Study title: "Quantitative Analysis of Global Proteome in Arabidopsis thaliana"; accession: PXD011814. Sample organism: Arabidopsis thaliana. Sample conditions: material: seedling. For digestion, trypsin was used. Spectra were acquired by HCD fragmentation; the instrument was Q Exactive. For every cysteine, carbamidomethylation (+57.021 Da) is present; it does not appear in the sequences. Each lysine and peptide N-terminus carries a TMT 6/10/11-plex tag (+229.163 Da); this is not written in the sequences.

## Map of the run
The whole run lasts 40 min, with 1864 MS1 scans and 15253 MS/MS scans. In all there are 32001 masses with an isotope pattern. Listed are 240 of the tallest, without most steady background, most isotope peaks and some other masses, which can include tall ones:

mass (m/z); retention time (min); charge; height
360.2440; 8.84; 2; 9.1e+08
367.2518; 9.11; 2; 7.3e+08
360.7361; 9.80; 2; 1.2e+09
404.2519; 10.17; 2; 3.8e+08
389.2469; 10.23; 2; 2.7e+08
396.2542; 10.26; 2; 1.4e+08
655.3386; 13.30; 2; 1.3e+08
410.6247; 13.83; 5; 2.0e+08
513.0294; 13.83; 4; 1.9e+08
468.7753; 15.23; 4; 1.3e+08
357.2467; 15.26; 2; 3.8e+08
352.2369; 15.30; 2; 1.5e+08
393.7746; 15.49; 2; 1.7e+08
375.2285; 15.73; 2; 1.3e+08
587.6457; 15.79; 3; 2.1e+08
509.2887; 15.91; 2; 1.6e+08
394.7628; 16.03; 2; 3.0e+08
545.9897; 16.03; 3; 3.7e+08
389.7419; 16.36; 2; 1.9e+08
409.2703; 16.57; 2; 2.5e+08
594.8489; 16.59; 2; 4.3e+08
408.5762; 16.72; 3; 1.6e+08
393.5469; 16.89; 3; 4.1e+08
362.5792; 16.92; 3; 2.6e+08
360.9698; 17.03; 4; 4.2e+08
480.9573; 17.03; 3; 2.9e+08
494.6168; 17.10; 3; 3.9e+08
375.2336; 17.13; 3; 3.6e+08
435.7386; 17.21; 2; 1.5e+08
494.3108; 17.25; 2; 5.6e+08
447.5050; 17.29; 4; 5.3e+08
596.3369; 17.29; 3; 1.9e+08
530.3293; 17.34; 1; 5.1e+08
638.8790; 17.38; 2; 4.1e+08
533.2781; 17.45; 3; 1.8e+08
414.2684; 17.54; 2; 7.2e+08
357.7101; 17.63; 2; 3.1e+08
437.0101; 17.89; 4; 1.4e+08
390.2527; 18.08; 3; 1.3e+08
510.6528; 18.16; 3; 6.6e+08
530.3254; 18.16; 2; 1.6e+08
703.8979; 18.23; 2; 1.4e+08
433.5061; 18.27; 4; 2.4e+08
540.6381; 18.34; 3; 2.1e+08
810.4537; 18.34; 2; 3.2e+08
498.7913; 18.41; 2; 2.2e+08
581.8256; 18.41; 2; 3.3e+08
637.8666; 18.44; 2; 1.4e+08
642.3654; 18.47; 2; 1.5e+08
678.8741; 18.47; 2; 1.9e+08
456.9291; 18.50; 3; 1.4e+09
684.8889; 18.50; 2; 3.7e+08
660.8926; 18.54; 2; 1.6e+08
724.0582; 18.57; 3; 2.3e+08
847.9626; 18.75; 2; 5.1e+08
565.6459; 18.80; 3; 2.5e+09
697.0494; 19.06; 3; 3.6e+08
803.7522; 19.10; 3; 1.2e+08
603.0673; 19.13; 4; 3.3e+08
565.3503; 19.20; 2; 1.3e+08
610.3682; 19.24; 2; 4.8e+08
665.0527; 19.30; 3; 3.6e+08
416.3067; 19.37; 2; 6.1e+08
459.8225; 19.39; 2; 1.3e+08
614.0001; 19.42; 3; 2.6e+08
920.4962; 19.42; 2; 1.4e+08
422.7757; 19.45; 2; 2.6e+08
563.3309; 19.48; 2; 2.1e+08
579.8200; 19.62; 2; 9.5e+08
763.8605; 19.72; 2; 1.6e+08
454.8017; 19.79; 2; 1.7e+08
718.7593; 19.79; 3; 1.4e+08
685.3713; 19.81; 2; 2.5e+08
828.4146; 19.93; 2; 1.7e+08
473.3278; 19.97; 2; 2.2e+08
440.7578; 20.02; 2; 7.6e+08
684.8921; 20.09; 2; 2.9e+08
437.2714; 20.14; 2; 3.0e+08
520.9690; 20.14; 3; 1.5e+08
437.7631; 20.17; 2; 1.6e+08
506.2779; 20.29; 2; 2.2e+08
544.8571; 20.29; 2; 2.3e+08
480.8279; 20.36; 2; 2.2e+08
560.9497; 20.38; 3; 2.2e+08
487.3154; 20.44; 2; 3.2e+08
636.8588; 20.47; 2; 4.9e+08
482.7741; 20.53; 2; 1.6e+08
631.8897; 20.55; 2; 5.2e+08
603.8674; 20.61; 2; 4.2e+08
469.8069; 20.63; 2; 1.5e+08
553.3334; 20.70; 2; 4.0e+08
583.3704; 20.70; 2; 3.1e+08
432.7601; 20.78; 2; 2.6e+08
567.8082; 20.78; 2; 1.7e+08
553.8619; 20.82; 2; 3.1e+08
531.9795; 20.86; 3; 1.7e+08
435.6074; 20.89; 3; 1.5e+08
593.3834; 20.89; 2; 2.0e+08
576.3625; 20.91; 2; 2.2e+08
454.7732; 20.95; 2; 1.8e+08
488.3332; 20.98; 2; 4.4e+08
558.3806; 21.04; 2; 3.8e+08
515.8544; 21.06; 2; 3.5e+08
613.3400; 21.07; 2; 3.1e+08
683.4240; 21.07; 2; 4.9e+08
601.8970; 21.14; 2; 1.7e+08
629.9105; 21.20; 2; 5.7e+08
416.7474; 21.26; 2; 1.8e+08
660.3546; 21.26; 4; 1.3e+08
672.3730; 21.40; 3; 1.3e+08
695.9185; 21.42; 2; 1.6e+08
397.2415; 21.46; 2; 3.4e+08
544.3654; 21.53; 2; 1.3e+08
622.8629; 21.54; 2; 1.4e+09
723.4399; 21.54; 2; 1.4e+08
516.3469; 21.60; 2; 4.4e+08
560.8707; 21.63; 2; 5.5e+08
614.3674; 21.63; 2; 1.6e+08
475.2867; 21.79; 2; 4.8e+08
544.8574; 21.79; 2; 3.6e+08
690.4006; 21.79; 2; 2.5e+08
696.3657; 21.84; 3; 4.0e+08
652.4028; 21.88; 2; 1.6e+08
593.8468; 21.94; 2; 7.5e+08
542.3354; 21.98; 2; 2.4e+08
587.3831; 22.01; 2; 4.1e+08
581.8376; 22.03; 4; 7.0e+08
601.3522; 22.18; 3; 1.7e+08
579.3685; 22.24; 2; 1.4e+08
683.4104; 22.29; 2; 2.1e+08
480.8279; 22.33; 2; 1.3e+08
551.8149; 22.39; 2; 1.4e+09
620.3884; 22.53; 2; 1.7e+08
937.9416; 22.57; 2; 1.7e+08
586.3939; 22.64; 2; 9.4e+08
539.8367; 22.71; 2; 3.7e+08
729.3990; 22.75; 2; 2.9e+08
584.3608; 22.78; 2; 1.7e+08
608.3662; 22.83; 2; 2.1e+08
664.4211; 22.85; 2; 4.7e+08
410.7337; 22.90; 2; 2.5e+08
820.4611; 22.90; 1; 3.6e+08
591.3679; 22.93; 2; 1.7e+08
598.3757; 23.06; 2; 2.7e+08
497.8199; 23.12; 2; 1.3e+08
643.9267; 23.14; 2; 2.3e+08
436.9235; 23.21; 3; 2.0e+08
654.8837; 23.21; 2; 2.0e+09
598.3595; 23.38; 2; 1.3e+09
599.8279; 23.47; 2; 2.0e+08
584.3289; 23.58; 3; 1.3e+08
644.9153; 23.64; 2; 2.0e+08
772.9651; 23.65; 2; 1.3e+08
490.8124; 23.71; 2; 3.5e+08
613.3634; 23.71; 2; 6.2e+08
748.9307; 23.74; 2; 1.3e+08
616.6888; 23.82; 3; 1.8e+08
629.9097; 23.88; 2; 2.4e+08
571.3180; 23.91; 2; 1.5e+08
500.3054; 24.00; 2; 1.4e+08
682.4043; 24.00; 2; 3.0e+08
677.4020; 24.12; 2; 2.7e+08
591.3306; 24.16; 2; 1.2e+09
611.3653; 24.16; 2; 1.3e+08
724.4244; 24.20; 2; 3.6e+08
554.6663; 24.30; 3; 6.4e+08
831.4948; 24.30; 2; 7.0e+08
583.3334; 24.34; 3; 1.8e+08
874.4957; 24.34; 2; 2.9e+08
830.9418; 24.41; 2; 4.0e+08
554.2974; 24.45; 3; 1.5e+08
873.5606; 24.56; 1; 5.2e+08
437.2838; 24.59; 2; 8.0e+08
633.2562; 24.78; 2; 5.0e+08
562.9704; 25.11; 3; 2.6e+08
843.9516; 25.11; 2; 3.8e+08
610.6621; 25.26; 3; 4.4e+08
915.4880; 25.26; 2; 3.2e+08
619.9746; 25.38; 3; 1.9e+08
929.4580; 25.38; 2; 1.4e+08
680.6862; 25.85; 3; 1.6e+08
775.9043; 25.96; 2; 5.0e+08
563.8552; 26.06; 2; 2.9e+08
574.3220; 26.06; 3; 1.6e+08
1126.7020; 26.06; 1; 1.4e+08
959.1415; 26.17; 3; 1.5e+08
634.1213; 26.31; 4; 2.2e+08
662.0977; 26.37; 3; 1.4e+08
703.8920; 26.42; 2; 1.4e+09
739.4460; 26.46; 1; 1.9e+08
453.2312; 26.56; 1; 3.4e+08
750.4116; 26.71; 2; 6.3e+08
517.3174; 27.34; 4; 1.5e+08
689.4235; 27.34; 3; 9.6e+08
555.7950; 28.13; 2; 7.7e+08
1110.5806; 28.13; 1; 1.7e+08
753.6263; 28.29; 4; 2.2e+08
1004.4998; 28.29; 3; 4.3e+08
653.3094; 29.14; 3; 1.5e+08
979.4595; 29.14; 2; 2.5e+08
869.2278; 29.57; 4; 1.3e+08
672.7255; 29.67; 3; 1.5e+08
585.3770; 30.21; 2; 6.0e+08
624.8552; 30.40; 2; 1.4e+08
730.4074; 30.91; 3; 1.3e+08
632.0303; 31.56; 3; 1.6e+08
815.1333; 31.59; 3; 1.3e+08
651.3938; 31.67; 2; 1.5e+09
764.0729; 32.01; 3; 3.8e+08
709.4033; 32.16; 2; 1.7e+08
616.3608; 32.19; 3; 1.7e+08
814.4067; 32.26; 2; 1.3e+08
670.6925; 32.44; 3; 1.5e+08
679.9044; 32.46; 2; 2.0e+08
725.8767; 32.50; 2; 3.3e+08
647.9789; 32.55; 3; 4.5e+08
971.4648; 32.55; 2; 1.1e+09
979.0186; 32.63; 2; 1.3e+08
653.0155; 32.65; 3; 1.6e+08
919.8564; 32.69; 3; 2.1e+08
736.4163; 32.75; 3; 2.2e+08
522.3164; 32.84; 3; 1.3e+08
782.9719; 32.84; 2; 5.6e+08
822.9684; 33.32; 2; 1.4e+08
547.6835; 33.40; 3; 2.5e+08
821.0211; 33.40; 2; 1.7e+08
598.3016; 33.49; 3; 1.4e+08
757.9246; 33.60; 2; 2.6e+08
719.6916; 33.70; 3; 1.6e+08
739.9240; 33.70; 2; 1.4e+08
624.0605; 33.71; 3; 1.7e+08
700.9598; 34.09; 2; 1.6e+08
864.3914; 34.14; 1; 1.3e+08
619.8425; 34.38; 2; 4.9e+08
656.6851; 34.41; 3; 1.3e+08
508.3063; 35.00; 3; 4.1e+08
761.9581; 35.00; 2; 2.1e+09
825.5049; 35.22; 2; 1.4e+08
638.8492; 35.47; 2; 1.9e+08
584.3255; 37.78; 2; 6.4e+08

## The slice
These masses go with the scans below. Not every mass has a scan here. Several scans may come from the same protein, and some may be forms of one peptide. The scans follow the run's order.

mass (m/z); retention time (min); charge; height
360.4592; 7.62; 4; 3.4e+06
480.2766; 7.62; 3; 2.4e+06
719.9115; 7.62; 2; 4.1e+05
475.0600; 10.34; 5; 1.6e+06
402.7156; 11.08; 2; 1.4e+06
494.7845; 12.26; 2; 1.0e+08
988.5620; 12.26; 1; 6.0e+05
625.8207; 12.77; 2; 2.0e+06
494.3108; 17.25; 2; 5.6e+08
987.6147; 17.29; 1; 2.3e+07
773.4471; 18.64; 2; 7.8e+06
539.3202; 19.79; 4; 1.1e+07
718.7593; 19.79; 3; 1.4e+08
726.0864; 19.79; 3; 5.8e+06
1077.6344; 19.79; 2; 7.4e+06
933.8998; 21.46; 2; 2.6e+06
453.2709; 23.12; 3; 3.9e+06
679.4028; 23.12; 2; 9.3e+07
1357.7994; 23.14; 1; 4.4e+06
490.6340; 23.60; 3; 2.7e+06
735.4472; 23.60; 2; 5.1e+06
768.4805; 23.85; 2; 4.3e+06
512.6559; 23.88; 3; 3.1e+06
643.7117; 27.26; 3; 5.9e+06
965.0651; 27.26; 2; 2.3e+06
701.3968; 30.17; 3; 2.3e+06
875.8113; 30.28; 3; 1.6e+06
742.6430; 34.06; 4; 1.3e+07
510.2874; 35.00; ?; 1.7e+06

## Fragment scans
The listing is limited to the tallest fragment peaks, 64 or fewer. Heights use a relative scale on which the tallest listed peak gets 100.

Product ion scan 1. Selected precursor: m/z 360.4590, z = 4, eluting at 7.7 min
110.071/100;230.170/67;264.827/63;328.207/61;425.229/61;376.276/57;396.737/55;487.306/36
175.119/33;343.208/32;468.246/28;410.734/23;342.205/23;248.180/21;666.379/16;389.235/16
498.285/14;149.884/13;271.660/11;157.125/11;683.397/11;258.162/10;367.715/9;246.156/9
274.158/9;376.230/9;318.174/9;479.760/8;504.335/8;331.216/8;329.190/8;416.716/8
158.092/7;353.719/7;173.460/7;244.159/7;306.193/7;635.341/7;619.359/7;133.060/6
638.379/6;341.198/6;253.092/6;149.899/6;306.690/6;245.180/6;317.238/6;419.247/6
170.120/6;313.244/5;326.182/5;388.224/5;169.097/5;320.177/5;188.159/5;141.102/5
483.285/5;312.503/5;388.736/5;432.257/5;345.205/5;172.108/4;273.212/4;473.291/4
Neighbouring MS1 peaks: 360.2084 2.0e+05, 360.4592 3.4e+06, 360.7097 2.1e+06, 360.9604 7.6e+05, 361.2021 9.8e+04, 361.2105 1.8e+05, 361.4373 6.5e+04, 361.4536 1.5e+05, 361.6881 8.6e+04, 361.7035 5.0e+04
Interpretation: ERPAHDQK
Match confidence: 0.98
Competing matches: none in contention
Protein: COP9 signalosome complex subunit 3 (AT9943_LOCUS19111, A0A7G2FEI6)
Peaks accounted for: [(376.276, "y1"), (504.335, "y2"), (619.359, "y3"), (258.162, "b2^2+"), (306.690, "b3^2+"), (683.397, "b4"), (342.205, "b4^2+"), (410.734, "b5^2+"), (274.158, "b5^3+"), (468.246, "b6^2+"), (312.503, "b6^3+"), (487.306, "y2-NH3"), (244.159, "y2-NH3^2+"), (498.285, "b2-NH3"), (666.379, "b4-NH3"), (331.216, "a1"), (110.071, "imm(H)"), (230.170, "cleaved tag")]

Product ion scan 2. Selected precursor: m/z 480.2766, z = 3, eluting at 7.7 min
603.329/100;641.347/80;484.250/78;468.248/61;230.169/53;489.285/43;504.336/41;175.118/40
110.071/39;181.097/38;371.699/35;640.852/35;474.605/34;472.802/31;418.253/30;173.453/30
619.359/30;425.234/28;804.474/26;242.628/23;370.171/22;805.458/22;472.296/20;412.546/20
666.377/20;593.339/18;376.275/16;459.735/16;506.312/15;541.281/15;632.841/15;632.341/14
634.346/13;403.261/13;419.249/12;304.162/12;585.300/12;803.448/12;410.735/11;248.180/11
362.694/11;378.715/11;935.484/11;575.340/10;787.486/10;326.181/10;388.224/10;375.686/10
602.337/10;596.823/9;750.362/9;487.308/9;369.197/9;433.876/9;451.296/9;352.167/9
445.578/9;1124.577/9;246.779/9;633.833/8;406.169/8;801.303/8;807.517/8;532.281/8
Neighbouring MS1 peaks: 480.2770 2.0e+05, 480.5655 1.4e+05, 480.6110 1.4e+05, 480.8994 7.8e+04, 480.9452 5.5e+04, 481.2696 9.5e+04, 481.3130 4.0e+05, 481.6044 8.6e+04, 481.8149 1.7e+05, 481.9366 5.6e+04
The same neutral mass as scan 1, at another charge and at about the same time. Shared peaks include that scan's b5^2+, b6^2+, y1, y2 and y3.
Interpretation: ERPAHDQK
Match confidence: 0.90
Competing matches: none in contention
Protein: COP9 signalosome complex subunit 3 (AT9943_LOCUS19111, A0A7G2FEI6)
Peaks accounted for: [(376.275, "y1"), (504.336, "y2"), (619.359, "y3"), (378.715, "y4^2+"), (410.735, "b5^2+"), (935.484, "b6"), (468.248, "b6^2+"), (532.281, "b7^2+"), (487.308, "y2-NH3"), (602.337, "y3-NH3"), (666.377, "b4-NH3"), (803.448, "b5-NH3"), (459.735, "b6-NH3^2+"), (474.605, "parent-NH3^3+"), (110.071, "imm(H)"), (230.169, "cleaved tag")]

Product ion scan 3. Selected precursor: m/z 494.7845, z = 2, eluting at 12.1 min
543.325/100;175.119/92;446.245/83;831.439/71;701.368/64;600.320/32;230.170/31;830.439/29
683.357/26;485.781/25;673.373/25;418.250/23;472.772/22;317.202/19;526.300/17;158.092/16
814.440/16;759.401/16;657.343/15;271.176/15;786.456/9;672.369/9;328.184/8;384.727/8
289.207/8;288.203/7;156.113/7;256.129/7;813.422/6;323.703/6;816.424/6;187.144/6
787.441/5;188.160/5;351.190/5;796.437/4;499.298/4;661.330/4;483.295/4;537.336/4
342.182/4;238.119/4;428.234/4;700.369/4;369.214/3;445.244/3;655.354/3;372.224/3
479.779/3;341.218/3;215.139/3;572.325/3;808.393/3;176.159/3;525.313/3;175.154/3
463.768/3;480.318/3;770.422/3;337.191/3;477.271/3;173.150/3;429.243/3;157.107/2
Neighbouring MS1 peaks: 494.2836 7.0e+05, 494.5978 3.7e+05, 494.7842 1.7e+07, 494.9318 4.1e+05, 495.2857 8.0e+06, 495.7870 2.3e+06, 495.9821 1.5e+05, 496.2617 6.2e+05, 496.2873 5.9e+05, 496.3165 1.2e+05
Interpretation: SEPGTIR
Match confidence: 0.95
Competing matches: none in contention
Protein: Nucleoside diphosphate kinase 1 (NDK1, P39207) (or a close relative)
Peaks accounted for: [(175.119, "y1"), (288.203, "y2"), (543.325, "y5"), (672.369, "y6"), (317.202, "b1"), (446.245, "b2"), (600.320, "b4"), (701.368, "b5"), (157.107, "y1-H2O"), (158.092, "y1-NH3"), (271.176, "y2-NH3"), (372.224, "y3-NH3"), (429.243, "y4-NH3"), (525.313, "y5-H2O"), (526.300, "y5-NH3"), (428.234, "b2-H2O"), (683.357, "b5-H2O"), (796.437, "b6-H2O"), (289.207, "a1"), (418.250, "a2"), (572.325, "a4"), (673.373, "a5"), (485.781, "parent-H2O^2+"), (187.144, "int(TI-CO)"), (215.139, "int(TI)"), (238.119, "int(PGT-H2O)"), (256.129, "int(PGT)"), (369.214, "int(PGTI)"), (230.170, "cleaved tag")]

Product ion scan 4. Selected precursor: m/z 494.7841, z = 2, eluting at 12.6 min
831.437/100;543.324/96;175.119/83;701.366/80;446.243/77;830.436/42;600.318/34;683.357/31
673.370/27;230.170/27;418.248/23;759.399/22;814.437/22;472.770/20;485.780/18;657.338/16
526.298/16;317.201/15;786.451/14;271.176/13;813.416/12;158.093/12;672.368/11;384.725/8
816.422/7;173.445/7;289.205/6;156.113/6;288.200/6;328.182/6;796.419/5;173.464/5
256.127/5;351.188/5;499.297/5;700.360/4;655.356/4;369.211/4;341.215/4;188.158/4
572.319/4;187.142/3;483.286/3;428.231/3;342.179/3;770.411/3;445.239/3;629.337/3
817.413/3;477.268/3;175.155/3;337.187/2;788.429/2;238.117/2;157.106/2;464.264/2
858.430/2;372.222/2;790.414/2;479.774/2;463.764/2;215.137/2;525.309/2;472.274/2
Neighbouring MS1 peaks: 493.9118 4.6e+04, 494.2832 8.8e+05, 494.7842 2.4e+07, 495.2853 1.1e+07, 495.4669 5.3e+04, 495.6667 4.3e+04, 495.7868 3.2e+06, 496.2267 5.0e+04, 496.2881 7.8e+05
The same precursor as scan 3. Shared peaks include that scan's b1, b2, b4, b5, y1, y2, y5 and y6.
Interpretation: SEPGTIR
Match confidence: 0.95
Competing matches: none in contention
Protein: Nucleoside diphosphate kinase 1 (NDK1, P39207) (or a close relative)
Peaks accounted for: [(175.119, "y1"), (288.200, "y2"), (543.324, "y5"), (672.368, "y6"), (317.201, "b1"), (446.243, "b2"), (600.318, "b4"), (701.366, "b5"), (157.106, "y1-H2O"), (158.093, "y1-NH3"), (271.176, "y2-NH3"), (372.222, "y3-NH3"), (525.309, "y5-H2O"), (526.298, "y5-NH3"), (428.231, "b2-H2O"), (683.357, "b5-H2O"), (289.205, "a1"), (418.248, "a2"), (572.319, "a4"), (673.370, "a5"), (485.780, "parent-H2O^2+"), (187.142, "int(TI-CO)"), (215.137, "int(TI)"), (238.117, "int(PGT-H2O)"), (256.127, "int(PGT)"), (369.211, "int(PGTI)"), (230.170, "cleaved tag")]

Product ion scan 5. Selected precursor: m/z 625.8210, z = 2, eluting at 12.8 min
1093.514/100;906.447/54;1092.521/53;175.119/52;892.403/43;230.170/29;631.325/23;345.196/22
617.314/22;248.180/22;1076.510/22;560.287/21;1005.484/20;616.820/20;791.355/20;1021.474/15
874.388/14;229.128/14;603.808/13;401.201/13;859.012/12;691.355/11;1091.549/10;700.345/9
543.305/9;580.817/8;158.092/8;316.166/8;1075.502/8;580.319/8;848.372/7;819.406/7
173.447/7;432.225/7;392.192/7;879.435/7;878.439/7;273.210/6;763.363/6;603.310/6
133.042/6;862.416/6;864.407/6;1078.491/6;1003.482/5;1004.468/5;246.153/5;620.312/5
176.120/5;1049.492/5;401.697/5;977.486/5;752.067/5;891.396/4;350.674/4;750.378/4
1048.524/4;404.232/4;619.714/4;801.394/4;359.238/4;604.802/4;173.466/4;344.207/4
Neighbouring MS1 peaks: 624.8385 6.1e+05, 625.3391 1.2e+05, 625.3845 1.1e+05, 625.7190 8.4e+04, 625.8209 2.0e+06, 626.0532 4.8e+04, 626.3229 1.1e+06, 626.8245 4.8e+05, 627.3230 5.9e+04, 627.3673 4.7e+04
Interpretation: DSQACTIAR
Match confidence: 0.99
Competing matches: none in contention
Protein: Uncharacterized protein F12B17_10 (F12B17_10, Q9LXB6)
Peaks accounted for: [(175.119, "y1"), (246.153, "y2"), (359.238, "y3"), (620.312, "y5"), (691.355, "y6"), (819.406, "y7"), (906.447, "y8"), (345.196, "b1"), (432.225, "b2"), (560.287, "b3"), (631.325, "b4"), (791.355, "b5"), (892.403, "b6"), (1005.484, "b7"), (1076.510, "b8"), (158.092, "y1-NH3"), (229.128, "y2-NH3"), (801.394, "y7-H2O"), (401.201, "y7-H2O^2+"), (401.697, "y7-NH3^2+"), (874.388, "b6-H2O"), (404.232, "a2"), (763.363, "a5"), (864.407, "a6"), (977.486, "a7"), (1048.524, "a8"), (616.820, "parent-H2O^2+"), (617.314, "parent-NH3^2+"), (133.042, "imm(C(cam))"), (230.170, "cleaved tag"), (176.120, "y1 M+1")]

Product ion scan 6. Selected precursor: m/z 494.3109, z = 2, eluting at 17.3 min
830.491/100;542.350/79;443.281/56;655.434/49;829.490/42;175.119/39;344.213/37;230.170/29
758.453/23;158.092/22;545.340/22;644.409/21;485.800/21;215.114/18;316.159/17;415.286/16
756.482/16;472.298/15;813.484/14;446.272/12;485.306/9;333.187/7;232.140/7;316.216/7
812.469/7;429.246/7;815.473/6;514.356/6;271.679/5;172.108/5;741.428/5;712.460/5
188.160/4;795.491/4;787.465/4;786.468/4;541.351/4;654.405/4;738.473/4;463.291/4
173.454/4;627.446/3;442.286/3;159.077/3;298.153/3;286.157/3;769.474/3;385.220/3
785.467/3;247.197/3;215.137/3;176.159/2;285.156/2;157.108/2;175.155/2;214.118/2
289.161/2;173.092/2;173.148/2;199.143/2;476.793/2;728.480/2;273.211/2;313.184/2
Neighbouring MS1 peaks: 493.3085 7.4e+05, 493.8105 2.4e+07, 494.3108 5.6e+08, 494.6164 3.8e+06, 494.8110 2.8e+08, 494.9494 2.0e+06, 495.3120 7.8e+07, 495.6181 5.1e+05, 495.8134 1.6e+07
Interpretation: NVVLTGR
Match confidence: 0.99
Competing matches: none in contention
Protein: Nucleoside diphosphate kinase 1 (NDK1, P39207)
Peaks accounted for: [(175.119, "y1"), (232.140, "y2"), (333.187, "y3"), (446.272, "y4"), (545.340, "y5"), (644.409, "y6"), (344.213, "b1"), (443.281, "b2"), (542.350, "b3"), (655.434, "b4"), (756.482, "b5"), (157.108, "y1-H2O"), (158.092, "y1-NH3"), (215.114, "y2-NH3"), (316.159, "y3-NH3"), (429.246, "y4-NH3"), (738.473, "b5-H2O"), (795.491, "b6-H2O"), (316.216, "a1"), (415.286, "a2"), (514.356, "a3"), (485.306, "parent-H2O^2+"), (485.800, "parent-NH3^2+"), (159.077, "int(TG)"), (199.143, "int(VV)"), (215.137, "int(LT)"), (230.170, "cleaved tag")]

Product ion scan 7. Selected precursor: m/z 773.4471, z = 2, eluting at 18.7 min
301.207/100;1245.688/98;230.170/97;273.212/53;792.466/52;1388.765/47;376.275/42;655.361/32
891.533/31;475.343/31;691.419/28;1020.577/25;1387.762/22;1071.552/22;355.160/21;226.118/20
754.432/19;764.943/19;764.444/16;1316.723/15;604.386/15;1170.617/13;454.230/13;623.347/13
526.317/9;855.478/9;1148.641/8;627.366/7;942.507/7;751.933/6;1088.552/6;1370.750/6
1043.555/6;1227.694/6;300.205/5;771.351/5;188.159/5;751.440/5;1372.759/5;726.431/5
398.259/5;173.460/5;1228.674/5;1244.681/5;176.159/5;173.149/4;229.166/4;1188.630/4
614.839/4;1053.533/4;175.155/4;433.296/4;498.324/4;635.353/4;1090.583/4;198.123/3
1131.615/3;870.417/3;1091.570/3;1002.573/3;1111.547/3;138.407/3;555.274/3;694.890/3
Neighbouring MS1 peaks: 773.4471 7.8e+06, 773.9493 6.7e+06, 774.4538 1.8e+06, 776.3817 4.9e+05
Interpretation: APQEVTSEVK
Match confidence: 0.99
Competing matches: none in contention
Protein: Adenylate kinase 4 (ADK1, O82514)
Peaks accounted for: [(376.275, "y1"), (475.343, "y2"), (604.386, "y3"), (691.419, "y4"), (792.466, "y5"), (891.533, "y6"), (1020.577, "y7"), (1148.641, "y8"), (1245.688, "y9"), (623.347, "y9^2+"), (301.207, "b1"), (398.259, "b2"), (526.317, "b3"), (655.361, "b4"), (754.432, "b5"), (855.478, "b6"), (942.507, "b7"), (1071.552, "b8"), (1170.617, "b9"), (1002.573, "y7-H2O"), (1131.615, "y8-NH3"), (614.839, "y9-NH3^2+"), (1053.533, "b8-H2O"), (273.212, "a1"), (498.324, "a3"), (627.366, "a4"), (726.431, "a5"), (1043.555, "a8"), (764.444, "parent-H2O^2+"), (198.123, "int(PQ-CO)"), (226.118, "int(PQ)"), (355.160, "int(PQE)"), (454.230, "int(PQEV)"), (555.274, "int(PQEVT)"), (230.170, "cleaved tag"), (764.943, "parent-H2O^2+ M+1")]

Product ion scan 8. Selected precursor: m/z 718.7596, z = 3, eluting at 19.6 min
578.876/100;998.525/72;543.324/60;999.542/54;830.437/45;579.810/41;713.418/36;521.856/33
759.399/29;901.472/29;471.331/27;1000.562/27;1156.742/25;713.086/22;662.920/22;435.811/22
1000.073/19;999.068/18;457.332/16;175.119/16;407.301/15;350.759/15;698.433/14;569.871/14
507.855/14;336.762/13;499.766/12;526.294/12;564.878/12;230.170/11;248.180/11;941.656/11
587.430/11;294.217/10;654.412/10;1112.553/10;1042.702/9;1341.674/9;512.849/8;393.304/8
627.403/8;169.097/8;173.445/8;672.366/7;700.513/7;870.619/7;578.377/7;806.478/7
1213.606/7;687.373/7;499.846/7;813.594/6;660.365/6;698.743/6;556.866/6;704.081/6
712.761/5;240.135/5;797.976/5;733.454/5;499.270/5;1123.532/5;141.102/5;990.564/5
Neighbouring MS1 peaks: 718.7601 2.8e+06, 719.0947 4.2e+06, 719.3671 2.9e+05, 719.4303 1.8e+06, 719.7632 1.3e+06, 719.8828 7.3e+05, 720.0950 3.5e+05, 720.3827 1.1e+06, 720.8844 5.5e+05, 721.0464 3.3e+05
Compared with scan 3, this peptide measures about 1165.70 Da heavier. Shared peaks include that scan's y1, y5 and y6.
Interpretation: KIIGATNPAASEPGTIR
Match confidence: 0.99
Competing matches: none in contention
Protein: Nucleoside diphosphate kinase 1 (NDK1, P39207)
Peaks accounted for: [(175.119, "y1"), (543.324, "y5"), (672.366, "y6"), (759.399, "y7"), (830.437, "y8"), (901.472, "y9"), (998.525, "y10"), (499.766, "y10^2+"), (1213.606, "y12"), (1341.674, "y14"), (587.430, "b1"), (294.217, "b1^2+"), (700.513, "b2"), (350.759, "b2^2+"), (813.594, "b3"), (407.301, "b3^2+"), (870.619, "b4"), (435.811, "b4^2+"), (941.656, "b5"), (471.331, "b5^2+"), (1042.702, "b6"), (521.856, "b6^2+"), (1156.742, "b7"), (578.876, "b7^2+"), (627.403, "b8^2+"), (662.920, "b9^2+"), (698.433, "b10^2+"), (806.478, "b12^2+"), (526.294, "y5-NH3"), (512.849, "b6-H2O^2+"), (569.871, "b7-H2O^2+"), (654.412, "b9-NH3^2+"), (712.761, "parent-H2O^3+"), (713.086, "parent-NH3^3+"), (141.102, "int(PA-CO)"), (169.097, "int(PA)"), (240.135, "int(PAA)"), (230.170, "cleaved tag"), (713.418, "parent-NH3^3+ M+1")]

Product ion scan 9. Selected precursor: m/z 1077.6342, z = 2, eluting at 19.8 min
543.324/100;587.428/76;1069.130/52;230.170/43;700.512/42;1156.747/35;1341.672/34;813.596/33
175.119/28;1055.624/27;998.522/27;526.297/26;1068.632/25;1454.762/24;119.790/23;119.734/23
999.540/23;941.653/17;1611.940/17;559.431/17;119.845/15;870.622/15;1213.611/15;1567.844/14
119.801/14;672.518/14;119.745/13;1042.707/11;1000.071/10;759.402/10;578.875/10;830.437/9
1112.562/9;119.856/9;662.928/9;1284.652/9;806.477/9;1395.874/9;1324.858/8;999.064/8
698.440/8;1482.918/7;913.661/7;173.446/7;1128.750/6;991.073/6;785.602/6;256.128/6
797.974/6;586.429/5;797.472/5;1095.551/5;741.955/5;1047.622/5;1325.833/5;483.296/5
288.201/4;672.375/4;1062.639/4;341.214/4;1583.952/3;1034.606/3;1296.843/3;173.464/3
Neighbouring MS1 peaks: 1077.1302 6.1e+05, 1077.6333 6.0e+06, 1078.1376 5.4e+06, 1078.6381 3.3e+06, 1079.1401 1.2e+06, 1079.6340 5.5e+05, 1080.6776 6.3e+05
Same neutral mass as scan 8, at another charge and at about the same time. Shared peaks include that scan's y1, y5, y6, y7, y8, y10, y12 and y14.
Interpretation: KIIGATNPAASEPGTIR
Match confidence: 0.99
Competing matches: none in contention
Protein: Nucleoside diphosphate kinase 1 (NDK1, P39207)
Peaks accounted for: [(175.119, "y1"), (288.201, "y2"), (543.324, "y5"), (672.375, "y6"), (759.402, "y7"), (830.437, "y8"), (998.522, "y10"), (1112.562, "y11"), (1213.611, "y12"), (1284.652, "y13"), (1341.672, "y14"), (1454.762, "y15"), (1567.844, "y16"), (587.428, "b1"), (700.512, "b2"), (813.596, "b3"), (870.622, "b4"), (941.653, "b5"), (1042.707, "b6"), (1156.747, "b7"), (662.928, "b9^2+"), (1395.874, "b10"), (698.440, "b10^2+"), (1482.918, "b11"), (741.955, "b11^2+"), (1611.940, "b12"), (806.477, "b12^2+"), (526.297, "y5-NH3"), (1095.551, "y11-NH3"), (797.472, "b12-H2O^2+"), (797.974, "b12-NH3^2+"), (559.431, "a1"), (672.518, "a2"), (785.602, "a3"), (913.661, "a5"), (1128.750, "a7"), (1583.952, "a12"), (1068.632, "parent-H2O^2+"), (1069.130, "parent-NH3^2+"), (256.128, "int(PGT)"), (230.170, "cleaved tag")]

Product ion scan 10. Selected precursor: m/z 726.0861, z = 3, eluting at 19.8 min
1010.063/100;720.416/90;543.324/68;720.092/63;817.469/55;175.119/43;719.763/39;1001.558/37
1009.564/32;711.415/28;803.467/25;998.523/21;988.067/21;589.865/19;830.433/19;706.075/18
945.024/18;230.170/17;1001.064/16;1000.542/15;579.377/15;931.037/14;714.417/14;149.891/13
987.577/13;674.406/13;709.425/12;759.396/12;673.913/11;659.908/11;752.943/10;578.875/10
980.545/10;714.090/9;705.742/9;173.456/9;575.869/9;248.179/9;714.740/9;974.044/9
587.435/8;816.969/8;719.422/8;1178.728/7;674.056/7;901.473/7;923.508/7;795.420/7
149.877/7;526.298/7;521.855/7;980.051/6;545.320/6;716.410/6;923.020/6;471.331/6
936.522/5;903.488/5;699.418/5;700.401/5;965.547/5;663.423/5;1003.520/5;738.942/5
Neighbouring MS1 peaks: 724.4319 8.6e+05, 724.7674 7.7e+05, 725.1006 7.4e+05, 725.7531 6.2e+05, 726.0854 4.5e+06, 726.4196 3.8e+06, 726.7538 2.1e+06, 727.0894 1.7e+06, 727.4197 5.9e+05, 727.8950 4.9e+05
Interpretation: unknown

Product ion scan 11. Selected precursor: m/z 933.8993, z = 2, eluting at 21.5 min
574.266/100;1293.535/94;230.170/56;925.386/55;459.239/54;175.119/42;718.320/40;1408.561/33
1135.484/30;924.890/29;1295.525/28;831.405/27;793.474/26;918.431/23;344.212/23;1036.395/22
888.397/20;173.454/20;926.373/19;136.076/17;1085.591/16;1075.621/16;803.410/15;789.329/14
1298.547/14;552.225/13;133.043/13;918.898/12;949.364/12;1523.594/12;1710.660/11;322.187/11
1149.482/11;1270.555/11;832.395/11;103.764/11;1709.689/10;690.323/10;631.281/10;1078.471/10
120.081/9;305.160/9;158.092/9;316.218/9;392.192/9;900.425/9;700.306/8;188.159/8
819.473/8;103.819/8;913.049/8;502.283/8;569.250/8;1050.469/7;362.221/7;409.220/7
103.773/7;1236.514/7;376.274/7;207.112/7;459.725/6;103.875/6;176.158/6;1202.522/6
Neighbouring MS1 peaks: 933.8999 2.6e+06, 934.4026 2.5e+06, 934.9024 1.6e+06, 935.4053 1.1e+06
Interpretation: NDDGSLSCGYCSFR
Match confidence: 0.99
Competing matches: none in contention
Protein: Probable protein phosphatase 2C 76 (At5g53140, Q94AT1)
Peaks accounted for: [(175.119, "y1"), (322.187, "y2"), (409.220, "y3"), (569.250, "y4"), (789.329, "y6"), (949.364, "y7"), (1036.395, "y8"), (1149.482, "y9"), (1236.514, "y10"), (1293.535, "y11"), (1408.561, "y12"), (1523.594, "y13"), (344.212, "b1"), (459.239, "b2"), (574.266, "b3"), (631.281, "b4"), (718.320, "b5"), (831.405, "b6"), (918.431, "b7"), (1078.471, "b8"), (1135.484, "b9"), (1298.547, "b10"), (158.092, "y1-NH3"), (305.160, "y2-NH3"), (392.192, "y3-NH3"), (552.225, "y4-NH3"), (700.306, "b5-H2O"), (900.425, "b7-H2O"), (316.218, "a1"), (690.323, "a5"), (803.410, "a6"), (1050.469, "a8"), (1270.555, "a10"), (924.890, "parent-H2O^2+"), (925.386, "parent-NH3^2+"), (120.081, "imm(F)"), (133.043, "imm(C(cam))"), (136.076, "imm(Y)"), (230.170, "cleaved tag")]

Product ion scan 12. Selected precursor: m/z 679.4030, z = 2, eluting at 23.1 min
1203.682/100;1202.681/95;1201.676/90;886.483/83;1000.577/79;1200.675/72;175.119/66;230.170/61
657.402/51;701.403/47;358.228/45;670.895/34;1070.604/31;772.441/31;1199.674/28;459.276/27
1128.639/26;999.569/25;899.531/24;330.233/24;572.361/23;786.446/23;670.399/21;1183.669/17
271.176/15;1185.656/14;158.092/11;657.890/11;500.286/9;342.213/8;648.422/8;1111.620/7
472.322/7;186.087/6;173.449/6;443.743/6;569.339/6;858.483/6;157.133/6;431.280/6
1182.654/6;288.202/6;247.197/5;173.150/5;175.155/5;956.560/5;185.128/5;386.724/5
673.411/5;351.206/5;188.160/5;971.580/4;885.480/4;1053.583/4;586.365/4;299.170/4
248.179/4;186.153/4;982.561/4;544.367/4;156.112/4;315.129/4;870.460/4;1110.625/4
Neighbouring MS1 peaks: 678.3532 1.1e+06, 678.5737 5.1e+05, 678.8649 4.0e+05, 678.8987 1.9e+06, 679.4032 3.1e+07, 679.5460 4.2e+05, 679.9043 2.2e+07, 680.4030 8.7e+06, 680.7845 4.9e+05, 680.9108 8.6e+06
Interpretation: QTIEANLALR
Match confidence: 0.99
Competing matches: none in contention
Protein: ATP synthase epsilon chain, chloroplastic (atpE, P09468)
Peaks accounted for: [(175.119, "y1"), (288.202, "y2"), (472.322, "y4"), (586.365, "y5"), (657.402, "y6"), (786.446, "y7"), (899.531, "y8"), (1000.577, "y9"), (358.228, "b1"), (459.276, "b2"), (572.361, "b3"), (701.403, "b4"), (772.441, "b5"), (886.483, "b6"), (999.569, "b7"), (1070.604, "b8"), (158.092, "y1-NH3"), (271.176, "y2-NH3"), (342.213, "y3-NH3"), (569.339, "y5-NH3"), (982.561, "y9-H2O"), (1053.583, "b8-NH3"), (330.233, "a1"), (431.280, "a2"), (544.367, "a3"), (673.411, "a4"), (858.483, "a6"), (670.399, "parent-H2O^2+"), (670.895, "parent-NH3^2+"), (157.133, "int(LA-CO)"), (185.128, "int(LA)"), (186.087, "int(AN)"), (299.170, "int(ANL)"), (315.129, "int(EAN)"), (230.170, "cleaved tag")]

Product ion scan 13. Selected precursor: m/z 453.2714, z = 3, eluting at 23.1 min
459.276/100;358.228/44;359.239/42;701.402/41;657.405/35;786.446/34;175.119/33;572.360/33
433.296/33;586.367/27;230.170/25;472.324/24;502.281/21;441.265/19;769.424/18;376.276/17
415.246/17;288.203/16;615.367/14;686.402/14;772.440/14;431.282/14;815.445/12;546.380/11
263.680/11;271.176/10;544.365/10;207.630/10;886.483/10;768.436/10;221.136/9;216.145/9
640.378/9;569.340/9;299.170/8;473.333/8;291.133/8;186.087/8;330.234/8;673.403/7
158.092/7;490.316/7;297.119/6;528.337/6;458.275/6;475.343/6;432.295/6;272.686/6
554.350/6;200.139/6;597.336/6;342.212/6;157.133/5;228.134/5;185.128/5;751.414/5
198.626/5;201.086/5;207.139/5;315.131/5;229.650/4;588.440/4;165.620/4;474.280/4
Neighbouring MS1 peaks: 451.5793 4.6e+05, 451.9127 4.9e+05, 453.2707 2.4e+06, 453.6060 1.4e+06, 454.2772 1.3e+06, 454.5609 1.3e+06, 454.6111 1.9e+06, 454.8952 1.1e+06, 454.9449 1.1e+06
The same neutral mass as scan 12, at another charge and at about the same time. The peaks in common include scan 12's b5, b6, y1, y2, y4, y5, y6 and y7.
Interpretation: QTIEANLALR
Match confidence: 0.99
Competing matches: none in contention
Protein: ATP synthase epsilon chain, chloroplastic (atpE, P09468)
Peaks accounted for: [(175.119, "y1"), (288.203, "y2"), (359.239, "y3"), (472.324, "y4"), (586.367, "y5"), (657.405, "y6"), (786.446, "y7"), (358.228, "b1"), (459.276, "b2"), (572.360, "b3"), (701.402, "b4"), (772.440, "b5"), (886.483, "b6"), (158.092, "y1-NH3"), (271.176, "y2-NH3"), (342.212, "y3-NH3"), (569.340, "y5-NH3"), (640.378, "y6-NH3"), (768.436, "y7-H2O"), (769.424, "y7-NH3"), (441.265, "b2-H2O"), (554.350, "b3-H2O"), (330.234, "a1"), (431.282, "a2"), (544.365, "a3"), (673.403, "a4"), (157.133, "int(LA-CO)"), (185.128, "int(LA)"), (186.087, "int(AN)"), (200.139, "int(NL-CO)"), (201.086, "int(EA)"), (228.134, "int(NL)"), (297.119, "int(EAN-H2O)"), (299.170, "int(ANL)"), (315.131, "int(EAN)"), (230.170, "cleaved tag")]

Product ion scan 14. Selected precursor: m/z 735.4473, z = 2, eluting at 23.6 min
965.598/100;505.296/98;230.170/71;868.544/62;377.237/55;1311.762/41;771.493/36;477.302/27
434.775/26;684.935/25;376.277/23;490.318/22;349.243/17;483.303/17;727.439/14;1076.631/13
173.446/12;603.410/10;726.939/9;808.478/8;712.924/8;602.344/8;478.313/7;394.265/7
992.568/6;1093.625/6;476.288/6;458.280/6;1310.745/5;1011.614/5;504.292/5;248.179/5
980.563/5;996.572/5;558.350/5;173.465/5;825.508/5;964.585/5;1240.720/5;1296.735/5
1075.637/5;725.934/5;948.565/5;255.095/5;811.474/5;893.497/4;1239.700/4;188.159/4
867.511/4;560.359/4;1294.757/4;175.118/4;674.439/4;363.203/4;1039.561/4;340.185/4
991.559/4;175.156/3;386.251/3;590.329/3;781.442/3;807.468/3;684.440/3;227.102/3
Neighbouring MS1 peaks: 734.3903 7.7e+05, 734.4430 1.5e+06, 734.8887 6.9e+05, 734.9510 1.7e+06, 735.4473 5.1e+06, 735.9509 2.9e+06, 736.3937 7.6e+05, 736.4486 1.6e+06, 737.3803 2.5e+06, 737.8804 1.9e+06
Interpretation: FQPPPAINK
Match confidence: 0.99
Competing matches: none in contention
Protein: Eukaryotic translation initiation factor isoform 4G-2 (EIF(ISO)4G2, O82233)
Peaks accounted for: [(376.277, "y1"), (490.318, "y2"), (603.410, "y3"), (674.439, "y4"), (771.493, "y5"), (386.251, "y5^2+"), (868.544, "y6"), (434.775, "y6^2+"), (965.598, "y7"), (483.303, "y7^2+"), (377.237, "b1"), (505.296, "b2"), (602.344, "b3"), (980.563, "b7"), (948.565, "y7-NH3"), (1076.631, "y8-NH3"), (349.243, "a1"), (477.302, "a2"), (726.939, "parent-NH3^2+"), (363.203, "int(PPPA)"), (476.288, "int(PPPAI)"), (590.329, "int(PPPAIN)"), (230.170, "cleaved tag"), (727.439, "parent-NH3^2+ M+1")]

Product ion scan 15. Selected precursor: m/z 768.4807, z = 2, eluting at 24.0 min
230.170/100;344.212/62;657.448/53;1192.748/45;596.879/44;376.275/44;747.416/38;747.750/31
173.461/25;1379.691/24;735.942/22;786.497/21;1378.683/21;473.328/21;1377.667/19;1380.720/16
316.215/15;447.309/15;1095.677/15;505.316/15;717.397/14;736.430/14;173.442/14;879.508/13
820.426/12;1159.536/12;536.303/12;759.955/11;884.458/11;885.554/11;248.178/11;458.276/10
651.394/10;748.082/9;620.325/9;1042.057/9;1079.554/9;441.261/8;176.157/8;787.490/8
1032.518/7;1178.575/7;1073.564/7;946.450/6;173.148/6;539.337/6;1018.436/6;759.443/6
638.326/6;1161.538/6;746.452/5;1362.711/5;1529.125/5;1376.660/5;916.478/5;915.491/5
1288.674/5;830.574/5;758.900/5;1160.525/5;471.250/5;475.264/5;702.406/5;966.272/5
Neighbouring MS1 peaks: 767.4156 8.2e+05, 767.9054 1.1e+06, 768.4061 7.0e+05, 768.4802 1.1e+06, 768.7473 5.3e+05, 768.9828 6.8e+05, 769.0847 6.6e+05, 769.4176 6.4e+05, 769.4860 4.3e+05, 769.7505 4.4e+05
Interpretation: NPPLVEPIAK
Match confidence: 0.99
Competing matches: none in contention
Protein: Eukaryotic translation initiation factor isoform 4G-2 (EIF(ISO)4G2, O82233)
Peaks accounted for: [(376.275, "y1"), (447.309, "y2"), (657.448, "y4"), (786.497, "y5"), (885.554, "y6"), (1095.677, "y8"), (1192.748, "y9"), (596.879, "y9^2+"), (344.212, "b1"), (441.261, "b2"), (651.394, "b4"), (879.508, "b6"), (539.337, "y8-H2O^2+"), (316.215, "a1"), (759.955, "parent-NH3^2+"), (536.303, "int(PPLVE)"), (230.170, "cleaved tag")]

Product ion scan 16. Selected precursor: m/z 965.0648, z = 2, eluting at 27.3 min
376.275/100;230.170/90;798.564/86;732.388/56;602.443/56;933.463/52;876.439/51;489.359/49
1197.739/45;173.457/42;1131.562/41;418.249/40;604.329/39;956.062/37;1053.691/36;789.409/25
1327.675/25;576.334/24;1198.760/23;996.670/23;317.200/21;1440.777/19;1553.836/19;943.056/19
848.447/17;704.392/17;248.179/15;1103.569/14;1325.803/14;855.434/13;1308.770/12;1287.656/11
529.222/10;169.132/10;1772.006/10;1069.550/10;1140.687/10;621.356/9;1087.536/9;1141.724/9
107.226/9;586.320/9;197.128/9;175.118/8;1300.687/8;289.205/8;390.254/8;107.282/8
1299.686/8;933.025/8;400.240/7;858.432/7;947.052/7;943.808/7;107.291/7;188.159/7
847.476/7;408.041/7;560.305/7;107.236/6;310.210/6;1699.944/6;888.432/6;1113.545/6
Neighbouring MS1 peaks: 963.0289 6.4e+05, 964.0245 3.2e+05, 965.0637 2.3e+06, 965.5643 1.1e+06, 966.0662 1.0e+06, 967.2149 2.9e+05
Interpretation: STWQGSGPTPVLIK
Match confidence: 0.99
Competing matches: none in contention
Protein: Eukaryotic translation initiation factor isoform 4G-2 (EIF(ISO)4G2, O82233)
Peaks accounted for: [(376.275, "y1"), (489.359, "y2"), (602.443, "y3"), (798.564, "y5"), (996.670, "y7"), (1053.691, "y8"), (1197.739, "y10"), (1325.803, "y11"), (317.200, "b1"), (418.249, "b2"), (604.329, "b3"), (732.388, "b4"), (789.409, "b5"), (876.439, "b6"), (933.463, "b7"), (1131.562, "b9"), (1327.675, "b11"), (1440.777, "b12"), (1553.836, "b13"), (1308.770, "y11-NH3"), (400.240, "b2-H2O"), (586.320, "b3-H2O"), (858.432, "b6-H2O"), (1113.545, "b9-H2O"), (289.205, "a1"), (390.254, "a2"), (576.334, "a3"), (704.392, "a4"), (848.447, "a6"), (1103.569, "a9"), (1299.686, "a11"), (956.062, "parent-H2O^2+"), (169.132, "int(PV-CO)"), (197.128, "int(PV)"), (310.210, "int(PVL)"), (230.170, "cleaved tag"), (1300.687, "a11 M+1")]

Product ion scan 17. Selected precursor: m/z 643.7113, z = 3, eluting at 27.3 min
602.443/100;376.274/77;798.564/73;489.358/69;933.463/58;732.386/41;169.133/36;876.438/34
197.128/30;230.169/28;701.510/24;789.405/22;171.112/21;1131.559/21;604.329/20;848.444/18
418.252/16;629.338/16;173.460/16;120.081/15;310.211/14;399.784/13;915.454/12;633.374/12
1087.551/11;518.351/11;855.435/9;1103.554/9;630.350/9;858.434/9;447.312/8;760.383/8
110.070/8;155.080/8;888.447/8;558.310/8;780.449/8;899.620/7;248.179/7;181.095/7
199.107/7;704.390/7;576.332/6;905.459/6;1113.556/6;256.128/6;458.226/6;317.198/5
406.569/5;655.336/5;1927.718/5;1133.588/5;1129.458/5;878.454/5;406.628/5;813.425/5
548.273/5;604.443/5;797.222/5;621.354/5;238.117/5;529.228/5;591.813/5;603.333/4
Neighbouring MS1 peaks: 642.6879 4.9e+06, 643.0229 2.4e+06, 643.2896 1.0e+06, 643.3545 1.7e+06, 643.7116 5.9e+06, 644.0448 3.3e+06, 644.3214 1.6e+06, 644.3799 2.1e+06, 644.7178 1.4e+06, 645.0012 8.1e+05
The same neutral mass as scan 16, at another charge and at about the same time. Shared peaks include scan 16's b5, b6, b7, b9, y1, y2, y3 and y5.
Interpretation: STWQGSGPTPVLIK
Match confidence: 0.99
Competing matches: none in contention
Protein: Eukaryotic translation initiation factor isoform 4G-2 (EIF(ISO)4G2, O82233)
Peaks accounted for: [(376.274, "y1"), (489.358, "y2"), (602.443, "y3"), (701.510, "y4"), (798.564, "y5"), (399.784, "y5^2+"), (317.198, "b1"), (418.252, "b2"), (604.329, "b3"), (732.386, "b4"), (789.405, "b5"), (876.438, "b6"), (933.463, "b7"), (1131.559, "b9"), (858.434, "b6-H2O"), (915.454, "b7-H2O"), (1113.556, "b9-H2O"), (576.332, "a3"), (704.390, "a4"), (848.444, "a6"), (905.459, "a7"), (155.080, "int(GP)"), (169.133, "int(PV-CO)"), (171.112, "int(PT-CO)"), (181.095, "int(PT-H2O)"), (197.128, "int(PV)"), (199.107, "int(PT)"), (238.117, "int(GPT-H2O)"), (256.128, "int(GPT)"), (310.211, "int(PVL)"), (230.169, "cleaved tag")]

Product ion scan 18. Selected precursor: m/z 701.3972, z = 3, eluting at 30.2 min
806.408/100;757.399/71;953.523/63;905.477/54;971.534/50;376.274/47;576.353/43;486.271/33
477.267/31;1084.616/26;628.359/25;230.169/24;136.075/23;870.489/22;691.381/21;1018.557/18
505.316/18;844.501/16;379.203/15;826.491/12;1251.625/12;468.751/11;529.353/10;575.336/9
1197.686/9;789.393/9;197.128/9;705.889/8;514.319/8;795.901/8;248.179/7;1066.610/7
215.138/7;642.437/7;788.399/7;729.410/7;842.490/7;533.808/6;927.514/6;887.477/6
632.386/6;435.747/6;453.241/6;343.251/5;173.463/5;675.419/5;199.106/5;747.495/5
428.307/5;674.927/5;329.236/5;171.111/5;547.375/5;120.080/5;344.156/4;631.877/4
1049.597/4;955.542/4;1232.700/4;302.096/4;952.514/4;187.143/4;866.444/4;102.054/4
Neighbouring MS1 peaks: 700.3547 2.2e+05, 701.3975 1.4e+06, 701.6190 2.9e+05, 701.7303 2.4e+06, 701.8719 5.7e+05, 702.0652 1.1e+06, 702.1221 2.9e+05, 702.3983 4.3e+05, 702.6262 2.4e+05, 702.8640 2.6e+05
Interpretation: IGNNEITILVN[Deamidated]DAEK
Match confidence: 0.99
Competing matches: none in contention
Protein: ATP synthase epsilon chain, chloroplastic (atpE, P09468)
Peaks accounted for: [(376.274, "y1"), (505.316, "y2"), (576.353, "y3"), (691.381, "y4"), (806.408, "y5"), (905.477, "y6"), (453.241, "y6^2+"), (1018.557, "y7"), (1232.700, "y9"), (343.251, "b1"), (514.319, "b3"), (628.359, "b4"), (757.399, "b5"), (870.489, "b6"), (971.534, "b7"), (1084.616, "b8"), (1197.686, "b9"), (788.399, "y5-H2O"), (953.523, "b7-H2O"), (1066.610, "b8-H2O"), (729.410, "a5"), (842.490, "a6"), (187.143, "int(IT-CO)"), (197.128, "int(IT-H2O)"), (215.138, "int(IT)"), (302.096, "int(N[Deamidated]DA)"), (102.054, "imm(E)"), (230.169, "cleaved tag")]

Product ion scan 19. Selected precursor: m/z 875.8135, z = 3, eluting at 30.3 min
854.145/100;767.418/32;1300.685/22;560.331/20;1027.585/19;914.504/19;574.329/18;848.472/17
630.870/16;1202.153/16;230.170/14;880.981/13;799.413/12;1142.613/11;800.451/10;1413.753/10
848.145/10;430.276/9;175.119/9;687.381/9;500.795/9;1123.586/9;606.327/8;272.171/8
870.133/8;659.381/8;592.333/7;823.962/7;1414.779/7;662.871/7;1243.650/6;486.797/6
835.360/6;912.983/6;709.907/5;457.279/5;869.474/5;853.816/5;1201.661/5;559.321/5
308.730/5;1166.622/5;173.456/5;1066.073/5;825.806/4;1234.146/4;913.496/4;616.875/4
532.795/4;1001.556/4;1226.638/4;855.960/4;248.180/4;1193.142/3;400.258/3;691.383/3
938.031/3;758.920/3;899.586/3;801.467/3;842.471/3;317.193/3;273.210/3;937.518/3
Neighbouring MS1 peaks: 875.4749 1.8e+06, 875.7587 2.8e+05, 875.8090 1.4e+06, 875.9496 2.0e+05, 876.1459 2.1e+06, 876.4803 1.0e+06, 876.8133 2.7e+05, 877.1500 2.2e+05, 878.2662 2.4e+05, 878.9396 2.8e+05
Interpretation: M[Oxidation]KENSFLGTDINLQELAAR via the M+1 peak
Match confidence: 0.99
Competing matches: none in contention
Protein: Vesicle-fusing ATPase (NSF, Q9M0Y8)
Peaks accounted for: [(175.119, "y1"), (317.193, "y3"), (430.276, "y4"), (559.321, "y5"), (687.381, "y6"), (800.451, "y7"), (914.504, "y8"), (1027.585, "y9"), (1142.613, "y10"), (1243.650, "y11"), (1300.685, "y12"), (1413.753, "y13"), (532.795, "b5^2+"), (606.327, "b6^2+"), (662.871, "b7^2+"), (691.383, "b8^2+"), (799.413, "b10^2+"), (855.960, "b11^2+"), (912.983, "b12^2+"), (1226.638, "y11-NH3"), (854.145, "parent-CH4SO^3+"), (869.474, "parent-H2O^3+"), (230.170, "cleaved tag")]

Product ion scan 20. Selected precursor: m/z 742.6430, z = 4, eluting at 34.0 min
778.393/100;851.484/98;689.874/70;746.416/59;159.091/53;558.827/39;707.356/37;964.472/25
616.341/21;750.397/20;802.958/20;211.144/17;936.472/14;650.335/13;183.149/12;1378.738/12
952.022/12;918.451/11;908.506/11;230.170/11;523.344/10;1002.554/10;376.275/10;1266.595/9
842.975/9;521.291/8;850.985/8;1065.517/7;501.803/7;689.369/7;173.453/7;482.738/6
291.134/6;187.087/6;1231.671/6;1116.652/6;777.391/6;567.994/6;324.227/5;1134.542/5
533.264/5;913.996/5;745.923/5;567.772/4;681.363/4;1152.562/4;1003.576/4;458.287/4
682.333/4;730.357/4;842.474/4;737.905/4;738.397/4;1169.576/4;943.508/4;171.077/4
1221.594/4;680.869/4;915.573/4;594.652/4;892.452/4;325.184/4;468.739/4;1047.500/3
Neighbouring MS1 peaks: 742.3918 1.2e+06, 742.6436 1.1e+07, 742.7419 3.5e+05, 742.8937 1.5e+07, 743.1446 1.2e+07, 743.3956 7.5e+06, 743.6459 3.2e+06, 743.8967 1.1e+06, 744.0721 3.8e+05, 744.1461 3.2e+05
Interpretation: not identified

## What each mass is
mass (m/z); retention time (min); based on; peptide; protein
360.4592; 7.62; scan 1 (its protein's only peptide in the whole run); ERPAHDQK; COP9 signalosome complex subunit 3 (A0A7G2FEI6) (rests on one peptide)
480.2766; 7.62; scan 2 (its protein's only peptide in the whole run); ERPAHDQK; COP9 signalosome complex subunit 3 (A0A7G2FEI6) (rests on one peptide)
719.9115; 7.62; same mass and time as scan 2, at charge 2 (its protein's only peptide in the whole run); ERPAHDQK; COP9 signalosome complex subunit 3 (A0A7G2FEI6) (rests on one peptide)
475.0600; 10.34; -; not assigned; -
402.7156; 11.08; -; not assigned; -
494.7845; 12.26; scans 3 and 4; SEPGTIR; NDK1 (or a close relative)
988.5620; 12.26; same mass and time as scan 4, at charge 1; SEPGTIR; NDK1 (or a close relative)
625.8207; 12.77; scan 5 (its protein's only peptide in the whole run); DSQACTIAR; Uncharacterized protein F12B17_10 (Q9LXB6) (rests on one peptide)
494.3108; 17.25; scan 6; NVVLTGR; NDK1
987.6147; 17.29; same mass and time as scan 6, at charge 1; NVVLTGR; NDK1
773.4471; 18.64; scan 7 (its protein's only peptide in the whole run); APQEVTSEVK; ADK1 (rests on one peptide)
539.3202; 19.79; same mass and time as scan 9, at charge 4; KIIGATNPAASEPGTIR; NDK1
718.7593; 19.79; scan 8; KIIGATNPAASEPGTIR; NDK1
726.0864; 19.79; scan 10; not assigned; -
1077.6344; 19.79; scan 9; KIIGATNPAASEPGTIR; NDK1
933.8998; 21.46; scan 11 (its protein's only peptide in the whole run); NDDGSLSCGYCSFR; At5g53140 (rests on one peptide)
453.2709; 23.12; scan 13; QTIEANLALR; atpE
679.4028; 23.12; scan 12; QTIEANLALR; atpE
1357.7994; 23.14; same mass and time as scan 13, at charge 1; QTIEANLALR; atpE
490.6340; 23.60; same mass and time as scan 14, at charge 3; FQPPPAINK; EIF(ISO)4G2
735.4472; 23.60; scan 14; FQPPPAINK; EIF(ISO)4G2
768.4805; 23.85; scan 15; NPPLVEPIAK; EIF(ISO)4G2
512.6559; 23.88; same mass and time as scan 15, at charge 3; NPPLVEPIAK; EIF(ISO)4G2
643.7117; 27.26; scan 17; STWQGSGPTPVLIK; EIF(ISO)4G2
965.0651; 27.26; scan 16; STWQGSGPTPVLIK; EIF(ISO)4G2
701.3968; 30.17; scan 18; IGNNEITILVN[Deamidated]DAEK; atpE
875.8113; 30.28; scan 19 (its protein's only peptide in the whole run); M[Oxidation]KENSFLGTDINLQELAAR via the M+1 peak; NSF (rests on one peptide)
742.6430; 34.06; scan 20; not assigned; -
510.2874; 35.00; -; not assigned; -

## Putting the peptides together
- Scans 3, 4, 6, 8 and 9: 3 peptides of Nucleoside diphosphate kinase 1 (NDK1, P39207). These scans cover residues 79-102 of its 149 residues. 1 of the peptides could also come from a close relative.
- Scans 12, 13 and 18: 2 peptides of ATP synthase epsilon chain, chloroplastic (atpE, P09468). These scans cover residues 69-83 and 111-120 of its 132 residues.
- Scans 14, 15, 16 and 17: 3 peptides of Eukaryotic translation initiation factor isoform 4G-2 (EIF(ISO)4G2, O82233). These scans cover residues 143-156, 503-511 and 631-640 of its 747 residues.